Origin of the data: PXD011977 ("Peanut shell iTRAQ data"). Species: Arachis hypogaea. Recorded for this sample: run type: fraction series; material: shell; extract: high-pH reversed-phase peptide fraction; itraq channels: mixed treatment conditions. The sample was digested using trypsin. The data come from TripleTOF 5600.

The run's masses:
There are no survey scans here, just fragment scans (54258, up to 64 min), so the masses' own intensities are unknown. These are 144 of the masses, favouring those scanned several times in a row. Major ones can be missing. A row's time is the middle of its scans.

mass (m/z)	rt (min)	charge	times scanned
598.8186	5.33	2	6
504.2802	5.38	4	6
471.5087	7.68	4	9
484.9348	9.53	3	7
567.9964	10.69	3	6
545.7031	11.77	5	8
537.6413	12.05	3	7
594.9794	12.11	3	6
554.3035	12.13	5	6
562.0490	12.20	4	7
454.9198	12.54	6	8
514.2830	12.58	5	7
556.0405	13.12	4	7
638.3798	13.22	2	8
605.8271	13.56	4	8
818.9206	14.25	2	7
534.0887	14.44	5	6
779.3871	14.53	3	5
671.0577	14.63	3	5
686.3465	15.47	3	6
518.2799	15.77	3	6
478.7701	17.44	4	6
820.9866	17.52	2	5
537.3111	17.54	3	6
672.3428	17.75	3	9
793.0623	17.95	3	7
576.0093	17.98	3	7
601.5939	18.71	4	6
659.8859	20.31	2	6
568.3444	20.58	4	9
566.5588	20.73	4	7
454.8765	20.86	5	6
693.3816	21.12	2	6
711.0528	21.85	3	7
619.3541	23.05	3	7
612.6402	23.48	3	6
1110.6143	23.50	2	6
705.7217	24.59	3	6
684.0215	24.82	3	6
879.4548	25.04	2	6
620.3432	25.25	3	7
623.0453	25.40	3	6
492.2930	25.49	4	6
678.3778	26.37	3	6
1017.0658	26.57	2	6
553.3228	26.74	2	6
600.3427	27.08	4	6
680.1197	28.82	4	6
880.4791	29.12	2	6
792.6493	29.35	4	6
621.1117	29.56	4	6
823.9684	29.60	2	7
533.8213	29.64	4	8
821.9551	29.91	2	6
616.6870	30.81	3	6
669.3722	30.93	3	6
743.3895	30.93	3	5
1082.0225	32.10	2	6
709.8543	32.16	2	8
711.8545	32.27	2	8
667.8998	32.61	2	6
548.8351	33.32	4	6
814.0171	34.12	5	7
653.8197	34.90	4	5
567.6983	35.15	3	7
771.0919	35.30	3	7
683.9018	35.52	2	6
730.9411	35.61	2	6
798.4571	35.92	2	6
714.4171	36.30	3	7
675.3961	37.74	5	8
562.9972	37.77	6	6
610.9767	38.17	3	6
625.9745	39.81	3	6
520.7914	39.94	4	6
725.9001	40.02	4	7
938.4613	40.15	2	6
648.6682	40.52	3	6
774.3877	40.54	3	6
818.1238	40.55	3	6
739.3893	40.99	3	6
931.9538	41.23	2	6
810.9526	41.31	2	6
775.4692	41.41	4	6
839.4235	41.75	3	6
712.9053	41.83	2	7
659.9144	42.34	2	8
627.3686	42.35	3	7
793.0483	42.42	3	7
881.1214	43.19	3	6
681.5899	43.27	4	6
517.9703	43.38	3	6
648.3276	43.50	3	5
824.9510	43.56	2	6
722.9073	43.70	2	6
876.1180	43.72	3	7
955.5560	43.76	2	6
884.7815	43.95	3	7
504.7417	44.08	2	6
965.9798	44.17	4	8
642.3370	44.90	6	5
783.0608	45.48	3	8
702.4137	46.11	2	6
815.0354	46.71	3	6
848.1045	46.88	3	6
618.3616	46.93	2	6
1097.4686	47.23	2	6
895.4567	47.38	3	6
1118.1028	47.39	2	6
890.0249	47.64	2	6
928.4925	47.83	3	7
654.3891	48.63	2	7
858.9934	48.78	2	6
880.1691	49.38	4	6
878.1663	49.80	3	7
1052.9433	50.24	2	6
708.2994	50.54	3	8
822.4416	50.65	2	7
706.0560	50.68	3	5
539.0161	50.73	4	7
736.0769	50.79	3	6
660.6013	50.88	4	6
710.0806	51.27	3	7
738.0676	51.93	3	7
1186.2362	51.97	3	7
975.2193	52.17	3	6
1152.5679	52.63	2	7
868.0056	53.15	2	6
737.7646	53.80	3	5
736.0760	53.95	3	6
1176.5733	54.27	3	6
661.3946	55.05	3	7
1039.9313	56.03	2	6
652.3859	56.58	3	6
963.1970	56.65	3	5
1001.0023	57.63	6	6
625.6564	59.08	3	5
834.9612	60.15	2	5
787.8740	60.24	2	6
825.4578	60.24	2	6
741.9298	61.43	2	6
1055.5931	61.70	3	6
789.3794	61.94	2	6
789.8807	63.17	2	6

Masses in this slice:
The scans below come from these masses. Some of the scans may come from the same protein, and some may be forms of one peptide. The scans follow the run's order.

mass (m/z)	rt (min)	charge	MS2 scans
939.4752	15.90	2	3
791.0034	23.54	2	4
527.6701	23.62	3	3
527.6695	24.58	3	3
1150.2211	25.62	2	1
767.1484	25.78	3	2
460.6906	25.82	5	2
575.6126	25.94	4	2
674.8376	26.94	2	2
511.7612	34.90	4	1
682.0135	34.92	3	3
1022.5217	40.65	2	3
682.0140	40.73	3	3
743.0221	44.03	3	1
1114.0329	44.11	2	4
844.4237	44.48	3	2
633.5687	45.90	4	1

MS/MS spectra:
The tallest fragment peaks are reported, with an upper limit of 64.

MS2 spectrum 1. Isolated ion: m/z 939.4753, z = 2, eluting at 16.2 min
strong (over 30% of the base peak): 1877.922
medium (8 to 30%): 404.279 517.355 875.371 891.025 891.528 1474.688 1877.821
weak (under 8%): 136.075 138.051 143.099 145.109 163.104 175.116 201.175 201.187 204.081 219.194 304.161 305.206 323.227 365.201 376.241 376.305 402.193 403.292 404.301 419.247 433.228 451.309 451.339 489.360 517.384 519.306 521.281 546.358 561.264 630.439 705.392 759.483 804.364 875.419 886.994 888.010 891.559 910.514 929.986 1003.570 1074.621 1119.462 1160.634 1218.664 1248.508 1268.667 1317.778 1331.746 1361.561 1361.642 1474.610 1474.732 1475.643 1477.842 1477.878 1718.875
Putative IDs:
- (itraq8)-VLLEEN(deam)AGGEQEER - 0.98
Explained peaks:
* 175.116 = y1
* 304.161 = y2
* 561.264 = y4
* 804.364 = y7
* 875.371 = y8
* 1119.462 = y10
* 1248.508 = y11
* 1361.561 = y12
* 1474.688 = y13
* 404.279 = b1
* 630.439 = b3
* 759.483 = b4
* 1003.570 = b6
* 1877.922 = p

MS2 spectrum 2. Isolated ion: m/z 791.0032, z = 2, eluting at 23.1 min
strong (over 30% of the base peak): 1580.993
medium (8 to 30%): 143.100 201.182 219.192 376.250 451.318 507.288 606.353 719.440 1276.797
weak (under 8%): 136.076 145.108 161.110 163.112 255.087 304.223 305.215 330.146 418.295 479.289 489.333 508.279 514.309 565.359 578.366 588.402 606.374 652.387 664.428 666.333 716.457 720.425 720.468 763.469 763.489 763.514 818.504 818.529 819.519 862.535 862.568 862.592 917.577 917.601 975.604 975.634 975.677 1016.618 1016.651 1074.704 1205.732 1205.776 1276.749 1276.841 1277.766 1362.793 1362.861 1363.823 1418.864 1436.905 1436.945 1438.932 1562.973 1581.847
Putative IDs:
- (itraq8)-AMVIVVVNK(itraq8) - 0.99
Explained peaks:
* 451.318 = y1
* 565.359 = y2
* 664.428 = y3
* 763.489 = y4
* 862.568 = y5
* 975.634 = y6
* 1074.704 = y7
* 1205.776 = y8
* 376.250 = b1
* 507.288 = b2
* 606.353 = b3
* 719.440 = b4
* 818.504 = b5
* 917.577 = b6
* 1016.651 = b7
* 479.289 = a2
* 578.366 = a3
* 1580.993 = p

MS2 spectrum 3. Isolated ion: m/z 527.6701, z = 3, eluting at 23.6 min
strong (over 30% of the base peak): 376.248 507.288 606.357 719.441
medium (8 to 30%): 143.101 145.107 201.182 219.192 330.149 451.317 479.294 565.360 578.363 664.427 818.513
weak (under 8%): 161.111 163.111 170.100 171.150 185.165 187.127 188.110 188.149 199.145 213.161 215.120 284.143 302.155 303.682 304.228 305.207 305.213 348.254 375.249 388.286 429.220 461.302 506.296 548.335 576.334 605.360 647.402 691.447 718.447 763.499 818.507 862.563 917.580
The same neutral mass as scan 2, in a different charge state. The peaks in common include scan 2's b4, b5, b6, y1, y2, y3, y4 and y5.
Putative IDs:
- (itraq8)-AMVIVVVNK(itraq8) - 0.99
Explained peaks:
* 451.317 = y1
* 565.360 = y2
* 664.427 = y3
* 763.499 = y4
* 862.563 = y5
* 376.248 = b1
* 507.288 = b2
* 606.357 = b3
* 719.441 = b4
* 818.513 = b5
* 917.580 = b6
* 548.335 = y2-NH3
* 647.402 = y3-NH3
* 348.254 = a1
* 479.294 = a2
* 578.363 = a3
* 691.447 = a4
* 171.150 = internal VV-CO
* 185.165 = internal VI-CO
* 199.145 = internal VV
* 213.161 = internal VI
* 305.213 = whole tag

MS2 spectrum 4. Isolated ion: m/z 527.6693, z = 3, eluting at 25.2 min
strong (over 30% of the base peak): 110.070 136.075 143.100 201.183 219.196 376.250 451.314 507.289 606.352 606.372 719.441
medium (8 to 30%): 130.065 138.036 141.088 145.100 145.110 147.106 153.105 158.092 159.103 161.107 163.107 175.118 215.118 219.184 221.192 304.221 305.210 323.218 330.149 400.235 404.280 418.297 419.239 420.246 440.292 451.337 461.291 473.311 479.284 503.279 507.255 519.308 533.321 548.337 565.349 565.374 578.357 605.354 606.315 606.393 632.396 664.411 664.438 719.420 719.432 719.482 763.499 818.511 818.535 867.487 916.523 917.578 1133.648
Same precursor as scan 3, but 2 min later. The peaks in common include scan 3's b1, b2, b3, b4, b5, b6, y1 and y4.
Putative IDs:
- (itraq8)-AMVIVVVNK(itraq8) - 0.99
Explained peaks:
* 451.314 = y1
* 763.499 = y4
* 376.250 = b1
* 507.289 = b2
* 606.352 = b3
* 719.441 = b4
* 818.511 = b5
* 917.578 = b6
* 548.337 = y2-NH3
* 578.357 = a3
* 305.210 = whole tag

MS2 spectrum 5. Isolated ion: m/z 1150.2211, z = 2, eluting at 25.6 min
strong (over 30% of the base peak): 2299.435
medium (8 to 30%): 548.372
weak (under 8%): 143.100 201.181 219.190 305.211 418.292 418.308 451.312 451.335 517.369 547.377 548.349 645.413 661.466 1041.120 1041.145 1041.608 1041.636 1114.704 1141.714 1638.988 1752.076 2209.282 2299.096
Putative IDs:
- (itraq8)-IVQIEARPNTLVLPK(itraq8) - 0.99
Explained peaks:
* 451.312 = y1
* 548.372 = y2
* 661.466 = y3
* 418.292 = b1
* 517.369 = b2
* 645.413 = b3
* 1114.704 = b7
* 1638.988 = b12
* 1752.076 = b13
* 1141.714 = p-NH3 2+
* 2299.435 = p
* 305.211 = whole tag

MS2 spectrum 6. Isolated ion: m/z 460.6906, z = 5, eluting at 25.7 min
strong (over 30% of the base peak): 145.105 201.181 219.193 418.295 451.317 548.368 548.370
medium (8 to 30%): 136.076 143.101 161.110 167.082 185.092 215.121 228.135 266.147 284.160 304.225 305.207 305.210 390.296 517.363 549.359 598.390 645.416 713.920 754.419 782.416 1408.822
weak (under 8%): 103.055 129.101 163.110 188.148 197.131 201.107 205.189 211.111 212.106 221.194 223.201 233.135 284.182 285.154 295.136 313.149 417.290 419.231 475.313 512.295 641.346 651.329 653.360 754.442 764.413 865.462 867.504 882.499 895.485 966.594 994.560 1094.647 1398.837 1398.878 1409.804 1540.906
Same neutral mass as scan 5, at another charge and at about the same time. Recurring here: that scan's b1, b2, b3, y1 and y2.
Putative IDs:
- (itraq8)-IVQIEARPNTLVLPK(itraq8) - 0.90
Explained peaks:
* 451.317 = y1
* 548.370 = y2
* 418.295 = b1
* 517.363 = b2
* 645.416 = b3
* 713.920 = b10 2+
* 1408.822 = b10-H2O
* 1409.804 = b10-NH3
* 390.296 = a1
* 313.149 = internal PNT
* 305.210 = whole tag

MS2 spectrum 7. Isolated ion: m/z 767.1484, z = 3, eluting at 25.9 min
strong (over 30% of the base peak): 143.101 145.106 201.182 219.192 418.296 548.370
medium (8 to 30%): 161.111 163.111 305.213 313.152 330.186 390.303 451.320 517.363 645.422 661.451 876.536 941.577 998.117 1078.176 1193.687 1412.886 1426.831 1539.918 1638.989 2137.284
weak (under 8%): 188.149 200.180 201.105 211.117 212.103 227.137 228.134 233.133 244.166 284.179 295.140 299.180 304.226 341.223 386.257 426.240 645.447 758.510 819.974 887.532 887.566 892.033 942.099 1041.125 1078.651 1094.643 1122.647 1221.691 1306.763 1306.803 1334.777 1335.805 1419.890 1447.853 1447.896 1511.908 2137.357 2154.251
The same neutral mass as scan 5, at another charge and at about the same time. The peaks in common include scan 5's b1, b2, b3, b12, y1, y2 and y3.
Putative IDs:
- (itraq8)-IVQIEARPNTLVLPK(itraq8) - 0.99
Explained peaks:
* 451.320 = y1
* 548.370 = y2
* 661.451 = y3
* 1412.886 = y10
* 892.033 = y13 2+
* 941.577 = y14 2+
* 418.296 = b1
* 517.363 = b2
* 645.422 = b3
* 758.510 = b4
* 887.566 = b5
* 1426.831 = b10
* 1539.918 = b11
* 1638.989 = b12
* 876.536 = b13 2+
* 390.303 = a1
* 1511.908 = a11
* 295.140 = internal PNT-H2O
* 313.152 = internal PNT
* 305.213 = whole tag

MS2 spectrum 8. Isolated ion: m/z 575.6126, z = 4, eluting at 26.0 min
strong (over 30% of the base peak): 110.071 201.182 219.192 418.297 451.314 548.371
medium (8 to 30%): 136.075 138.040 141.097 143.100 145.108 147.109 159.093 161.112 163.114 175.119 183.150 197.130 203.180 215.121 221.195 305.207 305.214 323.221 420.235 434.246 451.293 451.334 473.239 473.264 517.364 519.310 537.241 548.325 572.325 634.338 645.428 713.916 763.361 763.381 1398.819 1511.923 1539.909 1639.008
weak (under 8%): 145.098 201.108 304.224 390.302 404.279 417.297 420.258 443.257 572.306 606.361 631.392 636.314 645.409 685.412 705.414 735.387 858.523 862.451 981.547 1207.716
Same neutral mass as scan 7, at another charge and at about the same time. Shared peaks include that scan's b1, b2, b3, b11, b12, y1 and y2.
Putative IDs:
- (itraq8)-IVQIEARPNTLVLPK(itraq8) - 0.99
Explained peaks:
* 451.314 = y1
* 548.371 = y2
* 418.297 = b1
* 517.364 = b2
* 645.428 = b3
* 713.916 = b10 2+
* 1539.909 = b11
* 1639.008 = b12
* 705.414 = b10-NH3 2+
* 390.302 = a1
* 1511.923 = a11
* 305.214 = whole tag
Likely interfering peptide: (itraq8)-DVDEVLLVGGM(ox)TR/3 at m/z 575.31, with y1 175.119, b2 519.310, y5 537.241, b3 634.338, y6 636.314, b4 763.381

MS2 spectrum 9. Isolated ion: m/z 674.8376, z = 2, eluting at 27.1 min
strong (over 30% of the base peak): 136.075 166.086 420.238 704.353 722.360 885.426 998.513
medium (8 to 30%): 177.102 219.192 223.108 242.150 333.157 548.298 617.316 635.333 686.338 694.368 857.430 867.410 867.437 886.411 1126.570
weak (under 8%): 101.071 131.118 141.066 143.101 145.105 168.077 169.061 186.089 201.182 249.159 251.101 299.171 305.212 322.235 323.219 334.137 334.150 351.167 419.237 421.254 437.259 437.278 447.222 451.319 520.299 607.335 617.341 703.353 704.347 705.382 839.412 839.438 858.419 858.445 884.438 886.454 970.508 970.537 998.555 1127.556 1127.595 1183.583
Putative IDs:
- (itraq8)-DQSSYLQGF - 0.99
Explained peaks:
* 166.086 = y1
* 223.108 = y2
* 351.167 = y3
* 420.238 = b1
* 548.298 = b2
* 635.333 = b3
* 722.360 = b4
* 885.426 = b5
* 998.513 = b6
* 1126.570 = b7
* 1183.583 = b8
* 333.157 = y3-H2O
* 334.137 = y3-NH3
* 447.222 = y4-NH3
* 617.316 = b3-H2O
* 704.353 = b4-H2O
* 867.410 = b5-H2O
* 520.299 = a2
* 607.335 = a3
* 694.368 = a4
* 857.430 = a5
* 186.089 = internal QG
* 242.150 = internal LQ
* 251.101 = internal SY
* 299.171 = internal LQG
* 101.071 = immonium Q
* 136.075 = immonium Y
* 305.212 = whole tag

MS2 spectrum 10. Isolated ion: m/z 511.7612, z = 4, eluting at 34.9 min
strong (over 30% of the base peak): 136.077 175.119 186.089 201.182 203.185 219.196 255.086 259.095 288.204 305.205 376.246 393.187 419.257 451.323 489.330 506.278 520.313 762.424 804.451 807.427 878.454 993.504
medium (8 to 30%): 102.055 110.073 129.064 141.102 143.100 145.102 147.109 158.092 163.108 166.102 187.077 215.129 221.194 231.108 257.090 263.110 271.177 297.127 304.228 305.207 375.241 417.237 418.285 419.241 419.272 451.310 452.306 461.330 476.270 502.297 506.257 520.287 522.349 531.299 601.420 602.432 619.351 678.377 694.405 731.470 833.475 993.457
Putative IDs:
- (itraq8)-NTLEAAFN(deam)AEFNEIR - 0.85
- none of these - 0.15
Explained peaks:
* 175.119 = y1
* 288.204 = y2
* 878.454 = y7
* 993.457 = y8
* 419.257 = b1
* 520.313 = b2
* 762.424 = b4
* 833.475 = b5
* 158.092 = y1-NH3
* 271.177 = y2-NH3
* 502.297 = b2-H2O
* 102.055 = immonium E

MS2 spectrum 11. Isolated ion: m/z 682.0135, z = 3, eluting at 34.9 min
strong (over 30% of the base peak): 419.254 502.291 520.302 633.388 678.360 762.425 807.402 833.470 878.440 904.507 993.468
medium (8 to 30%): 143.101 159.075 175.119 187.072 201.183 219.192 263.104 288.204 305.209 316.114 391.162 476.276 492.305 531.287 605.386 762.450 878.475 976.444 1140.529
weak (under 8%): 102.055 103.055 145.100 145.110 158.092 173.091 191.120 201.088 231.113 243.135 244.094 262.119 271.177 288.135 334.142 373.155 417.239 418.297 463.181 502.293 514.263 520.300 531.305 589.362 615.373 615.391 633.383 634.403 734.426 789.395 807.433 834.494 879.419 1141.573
The same neutral mass as scan 10, in a different charge state and at about the same time. The peaks in common include that scan's b1, b2, b4, b5, y1, y2, y7 and y8.
Putative IDs:
- (itraq8)-NTLEAAFN(deam)AEFNEIR - 0.99
Explained peaks:
* 175.119 = y1
* 288.204 = y2
* 417.239 = y3
* 531.287 = y4
* 678.360 = y5
* 807.402 = y6
* 878.440 = y7
* 993.468 = y8
* 1140.529 = y9
* 419.254 = b1
* 520.302 = b2
* 633.388 = b3
* 762.425 = b4
* 833.470 = b5
* 904.507 = b6
* 158.092 = y1-NH3
* 271.177 = y2-NH3
* 514.263 = y4-NH3
* 789.395 = y6-H2O
* 976.444 = y8-NH3
* 502.293 = b2-H2O
* 615.373 = b3-H2O
* 492.305 = a2
* 605.386 = a3
* 159.075 = internal N(deam)A-CO
* 173.091 = internal EA-CO
* 187.072 = internal N(deam)A
* 201.088 = internal EA
* 243.135 = internal LE
* 244.094 = internal NE
* 262.119 = internal FN
* 263.104 = internal FN(deam)
* 316.114 = internal N(deam)AE
* 334.142 = internal AFN(deam)
* 391.162 = internal EFN
* 463.181 = internal FN(deam)AE
* 102.055 = immonium E

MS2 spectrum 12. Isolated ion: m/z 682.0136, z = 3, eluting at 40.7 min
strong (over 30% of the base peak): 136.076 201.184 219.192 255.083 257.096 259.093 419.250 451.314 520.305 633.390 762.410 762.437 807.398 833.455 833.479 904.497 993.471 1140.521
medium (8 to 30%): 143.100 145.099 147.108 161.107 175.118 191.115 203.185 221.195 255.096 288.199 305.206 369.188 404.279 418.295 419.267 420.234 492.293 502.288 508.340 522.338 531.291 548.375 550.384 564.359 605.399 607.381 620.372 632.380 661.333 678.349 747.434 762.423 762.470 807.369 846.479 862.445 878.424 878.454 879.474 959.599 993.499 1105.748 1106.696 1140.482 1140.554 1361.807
The same precursor as scan 11, but 6 min later. Recurring here: that scan's y1, y2, y4, y5, y6, y7, y8 and y9.
Putative IDs:
- (itraq8)-NTLEAAFN(deam)AEFNEIR - 0.90
Explained peaks:
* 175.118 = y1
* 288.199 = y2
* 531.291 = y4
* 678.349 = y5
* 807.398 = y6
* 878.424 = y7
* 993.471 = y8
* 1140.521 = y9
* 419.250 = b1
* 520.305 = b2
* 633.390 = b3
* 762.423 = b4
* 833.455 = b5
* 904.497 = b6
* 661.333 = y5-NH3
* 502.288 = b2-H2O
* 605.399 = a3

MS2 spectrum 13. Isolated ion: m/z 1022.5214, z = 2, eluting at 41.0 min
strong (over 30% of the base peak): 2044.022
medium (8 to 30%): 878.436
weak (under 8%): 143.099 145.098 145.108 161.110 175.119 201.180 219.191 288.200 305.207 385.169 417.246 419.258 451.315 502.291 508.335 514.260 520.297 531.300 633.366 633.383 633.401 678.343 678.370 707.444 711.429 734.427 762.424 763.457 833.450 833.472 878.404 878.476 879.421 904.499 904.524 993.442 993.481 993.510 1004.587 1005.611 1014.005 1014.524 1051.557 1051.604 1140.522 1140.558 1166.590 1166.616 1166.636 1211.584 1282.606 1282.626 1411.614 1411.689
The same neutral mass as scan 12, at another charge and at about the same time. The peaks in common include scan 12's b4, b5, b6, y1, y2, y7, y8 and y9.
Putative IDs:
- (itraq8)-NTLEAAFN(deam)AEFNEIR - 0.99
Explained peaks:
* 175.119 = y1
* 288.200 = y2
* 417.246 = y3
* 678.370 = y5
* 878.436 = y7
* 993.481 = y8
* 1140.522 = y9
* 1211.584 = y10
* 1282.606 = y11
* 419.258 = b1
* 520.297 = b2
* 633.383 = b3
* 762.424 = b4
* 833.472 = b5
* 904.499 = b6
* 1051.557 = b7
* 1166.590 = b8
* 514.260 = y4-NH3
* 502.291 = b2-H2O
* 1014.005 = p-NH3 2+
* 2044.022 = p

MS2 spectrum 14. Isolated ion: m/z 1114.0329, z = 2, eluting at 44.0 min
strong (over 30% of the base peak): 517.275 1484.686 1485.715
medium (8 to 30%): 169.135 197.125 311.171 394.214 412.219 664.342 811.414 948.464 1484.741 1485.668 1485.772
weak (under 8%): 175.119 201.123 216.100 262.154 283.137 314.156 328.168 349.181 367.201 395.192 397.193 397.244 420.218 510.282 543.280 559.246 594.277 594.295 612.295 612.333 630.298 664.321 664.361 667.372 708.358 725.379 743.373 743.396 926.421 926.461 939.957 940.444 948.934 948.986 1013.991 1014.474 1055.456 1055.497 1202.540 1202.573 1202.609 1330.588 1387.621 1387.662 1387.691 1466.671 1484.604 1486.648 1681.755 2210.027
Putative IDs:
- ISMPVNTPGQFEDFFPASSR - 0.99
Explained peaks:
* 175.119 = y1
* 262.154 = y2
* 349.181 = y3
* 420.218 = y4
* 517.275 = y5
* 664.342 = y6
* 811.414 = y7
* 926.421 = y8
* 1055.497 = y9
* 1202.540 = y10
* 1330.588 = y11
* 1387.621 = y12
* 1484.686 = y13
* 948.464 = y17 2+
* 201.123 = b2
* 743.373 = b7
* 1466.671 = y13-H2O
* 1681.755 = y15-H2O
* 314.156 = b3-H2O
* 510.282 = b5-H2O
* 725.379 = b7-H2O
* 216.100 = internal NT
* 311.171 = internal PVN
* 328.168 = internal MPV
* 412.219 = internal PVNT
* 559.246 = internal PGQFE

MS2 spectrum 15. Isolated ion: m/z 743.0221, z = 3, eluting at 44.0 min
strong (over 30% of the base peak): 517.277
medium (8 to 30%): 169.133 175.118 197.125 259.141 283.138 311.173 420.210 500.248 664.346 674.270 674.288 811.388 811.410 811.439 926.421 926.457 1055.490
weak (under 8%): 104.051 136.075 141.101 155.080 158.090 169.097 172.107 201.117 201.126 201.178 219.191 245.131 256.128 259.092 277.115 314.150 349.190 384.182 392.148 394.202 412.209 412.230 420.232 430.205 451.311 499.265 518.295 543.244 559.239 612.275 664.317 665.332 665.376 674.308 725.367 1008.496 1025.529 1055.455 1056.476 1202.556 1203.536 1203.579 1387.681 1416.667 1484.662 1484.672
The same neutral mass as scan 14, in a different charge state and at about the same time. The peaks in common include that scan's y3, y5, y6, y7, y8, y9, y10 and y13.
Putative IDs:
- ISMPVNTPGQFEDFFPASSR - 0.99
Explained peaks:
* 175.118 = y1
* 349.190 = y3
* 420.232 = y4
* 517.277 = y5
* 259.141 = y5 2+
* 664.346 = y6
* 811.410 = y7
* 926.421 = y8
* 1055.490 = y9
* 1202.556 = y10
* 1484.672 = y13
* 201.126 = b2
* 1025.529 = b10
* 1416.667 = b13
* 158.090 = y1-NH3
* 499.265 = y5-H2O
* 500.248 = y5-NH3
* 314.150 = b3-H2O
* 725.367 = b7-H2O
* 1008.496 = b10-NH3
* 169.097 = internal PA
* 245.131 = internal FP
* 311.173 = internal PVN
* 392.148 = internal FED
* 674.288 = internal PGQFED
* 104.051 = immonium M

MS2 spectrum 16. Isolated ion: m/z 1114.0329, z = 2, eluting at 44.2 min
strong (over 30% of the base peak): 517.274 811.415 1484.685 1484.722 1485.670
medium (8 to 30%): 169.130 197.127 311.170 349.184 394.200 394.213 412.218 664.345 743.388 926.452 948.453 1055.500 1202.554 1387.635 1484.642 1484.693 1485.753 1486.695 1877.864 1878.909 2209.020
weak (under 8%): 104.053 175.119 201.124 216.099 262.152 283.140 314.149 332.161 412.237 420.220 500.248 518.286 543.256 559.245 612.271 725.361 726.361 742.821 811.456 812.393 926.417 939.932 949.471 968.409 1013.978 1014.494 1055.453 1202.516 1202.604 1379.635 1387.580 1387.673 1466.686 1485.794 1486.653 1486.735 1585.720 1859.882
The same precursor as scan 14 and at about the same time. Shared peaks include scan 14's y5, y6, y7, y9, y10, y12, y13 and y17 2+.
Putative IDs:
- ISMPVNTPGQFEDFFPASSR - 0.99
Explained peaks:
* 175.119 = y1
* 262.152 = y2
* 349.184 = y3
* 420.220 = y4
* 517.274 = y5
* 664.345 = y6
* 811.415 = y7
* 926.452 = y8
* 1055.500 = y9
* 1202.554 = y10
* 1387.635 = y12
* 1484.685 = y13
* 1585.720 = y14
* 948.453 = y17 2+
* 1013.978 = y18 2+
* 201.124 = b2
* 332.161 = b3
* 743.388 = b7
* 1878.909 = b17
* 500.248 = y5-NH3
* 1466.686 = y13-H2O
* 1877.864 = y17-H2O
* 939.932 = y17-NH3 2+
* 314.149 = b3-H2O
* 725.361 = b7-H2O
* 726.361 = b7-NH3
* 216.099 = internal NT
* 283.140 = internal PGQ
* 311.170 = internal PVN
* 412.218 = internal PVNT
* 104.053 = immonium M

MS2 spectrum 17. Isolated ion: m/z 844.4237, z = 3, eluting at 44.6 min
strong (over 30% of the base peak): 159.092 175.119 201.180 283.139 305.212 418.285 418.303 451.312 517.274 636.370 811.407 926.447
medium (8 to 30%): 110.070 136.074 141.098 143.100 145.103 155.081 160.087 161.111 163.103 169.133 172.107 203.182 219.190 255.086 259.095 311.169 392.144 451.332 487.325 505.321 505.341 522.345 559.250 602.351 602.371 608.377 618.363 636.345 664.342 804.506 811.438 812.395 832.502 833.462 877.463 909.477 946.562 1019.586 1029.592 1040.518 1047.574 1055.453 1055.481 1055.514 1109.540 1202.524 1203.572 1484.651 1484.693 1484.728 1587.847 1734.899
Relative to scan 14, the neutral mass is about 304.20 Da heavier. The peaks in common include that scan's y1, y5, y6, y7, y9, y10 and y13. Moved by the same mass: that scan's b2 to 505.321, b7 to 1047.574.
Putative IDs:
- (itraq8)-ISMPVNTPGQFEDFFPASSR - 0.99
Explained peaks:
* 175.119 = y1
* 517.274 = y5
* 664.342 = y6
* 811.407 = y7
* 926.447 = y8
* 1055.481 = y9
* 1202.524 = y10
* 1484.693 = y13
* 418.303 = b1
* 505.321 = b2
* 636.370 = b3
* 832.502 = b5
* 1047.574 = b7
* 487.325 = b2-H2O
* 618.363 = b3-H2O
* 608.377 = a3
* 1019.586 = a7
* 283.139 = internal PGQ
* 392.144 = internal FED
* 559.250 = internal PGQFE
* 305.212 = whole tag

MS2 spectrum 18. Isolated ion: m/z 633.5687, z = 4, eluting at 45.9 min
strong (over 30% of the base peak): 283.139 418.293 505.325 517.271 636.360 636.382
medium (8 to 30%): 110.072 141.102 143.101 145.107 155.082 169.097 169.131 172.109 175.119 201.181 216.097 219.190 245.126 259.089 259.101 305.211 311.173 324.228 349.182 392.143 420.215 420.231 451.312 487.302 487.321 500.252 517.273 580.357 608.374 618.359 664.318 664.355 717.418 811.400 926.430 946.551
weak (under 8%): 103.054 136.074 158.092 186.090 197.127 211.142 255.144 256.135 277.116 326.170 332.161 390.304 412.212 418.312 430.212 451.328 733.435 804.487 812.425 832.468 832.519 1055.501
The same neutral mass as scan 17, in a different charge state. Shared peaks include scan 17's b1, b2, b3, y1, y5, y7 and y8.
Putative IDs:
- (itraq8)-ISMPVNTPGQFEDFFPASSR - 0.99
Explained peaks:
* 175.119 = y1
* 349.182 = y3
* 420.215 = y4
* 517.273 = y5
* 811.400 = y7
* 926.430 = y8
* 418.293 = b1
* 505.325 = b2
* 636.360 = b3
* 733.435 = b4
* 832.468 = b5
* 946.551 = b6
* 158.092 = y1-NH3
* 245.126 = y2-NH3
* 332.161 = y3-NH3
* 500.252 = y5-NH3
* 487.321 = b2-H2O
* 618.359 = b3-H2O
* 390.304 = a1
* 608.374 = a3
* 804.487 = a5
* 283.139 = internal PGQ
* 392.143 = internal FED
* 305.211 = whole tag

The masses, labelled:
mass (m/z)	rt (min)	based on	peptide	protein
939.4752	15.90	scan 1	(itraq8)-VLLEEN(deam)AGGEQEER	Allergen Ara h 1, clone P17 (P43237)
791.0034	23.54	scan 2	(itraq8)-AMVIVVVNK(itraq8)	Allergen Ara h 1, clone P17 (P43237)
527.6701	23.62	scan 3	(itraq8)-AMVIVVVNK(itraq8)	Allergen Ara h 1, clone P17 (P43237)
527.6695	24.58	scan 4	(itraq8)-AMVIVVVNK(itraq8)	Allergen Ara h 1, clone P17 (P43237)
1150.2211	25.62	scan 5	(itraq8)-IVQIEARPNTLVLPK(itraq8)	Allergen Ara h 1, clone P17 (P43237)
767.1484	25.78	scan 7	(itraq8)-IVQIEARPNTLVLPK(itraq8)	Allergen Ara h 1, clone P17 (P43237)
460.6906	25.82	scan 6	(itraq8)-IVQIEARPNTLVLPK(itraq8)	Allergen Ara h 1, clone P17 (P43237)
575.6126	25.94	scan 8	(itraq8)-IVQIEARPNTLVLPK(itraq8)	Allergen Ara h 1, clone P17 (P43237)
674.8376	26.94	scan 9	(itraq8)-DQSSYLQGF	Allergen Ara h 1, clone P17 (P43237)
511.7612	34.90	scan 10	(itraq8)-NTLEAAFN(deam)AEFNEIR	Allergen Ara h 1, clone P17 (P43237)
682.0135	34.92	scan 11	(itraq8)-NTLEAAFN(deam)AEFNEIR	Allergen Ara h 1, clone P17 (P43237)
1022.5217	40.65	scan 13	(itraq8)-NTLEAAFN(deam)AEFNEIR	Allergen Ara h 1, clone P17 (P43237)
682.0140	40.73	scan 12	(itraq8)-NTLEAAFN(deam)AEFNEIR	Allergen Ara h 1, clone P17 (P43237)
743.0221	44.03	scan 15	ISMPVNTPGQFEDFFPASSR	Allergen Ara h 1, clone P17 (P43237)
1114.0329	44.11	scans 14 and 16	ISMPVNTPGQFEDFFPASSR	Allergen Ara h 1, clone P17 (P43237)
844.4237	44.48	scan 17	(itraq8)-ISMPVNTPGQFEDFFPASSR	Allergen Ara h 1, clone P17 (P43237)
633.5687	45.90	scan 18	(itraq8)-ISMPVNTPGQFEDFFPASSR	Allergen Ara h 1, clone P17 (P43237)

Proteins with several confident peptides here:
- Scans 1, 2, 3, 4, 5, 6, 7, 8, 9, 10, 11, 12, 13, 14, 15, 16, 17 and 18: 6 peptides of Allergen Ara h 1, clone P17 (P43237). These scans cover residues 208-222, 282-310, 313-327, 329-342 and 444-452 of its 614 residues.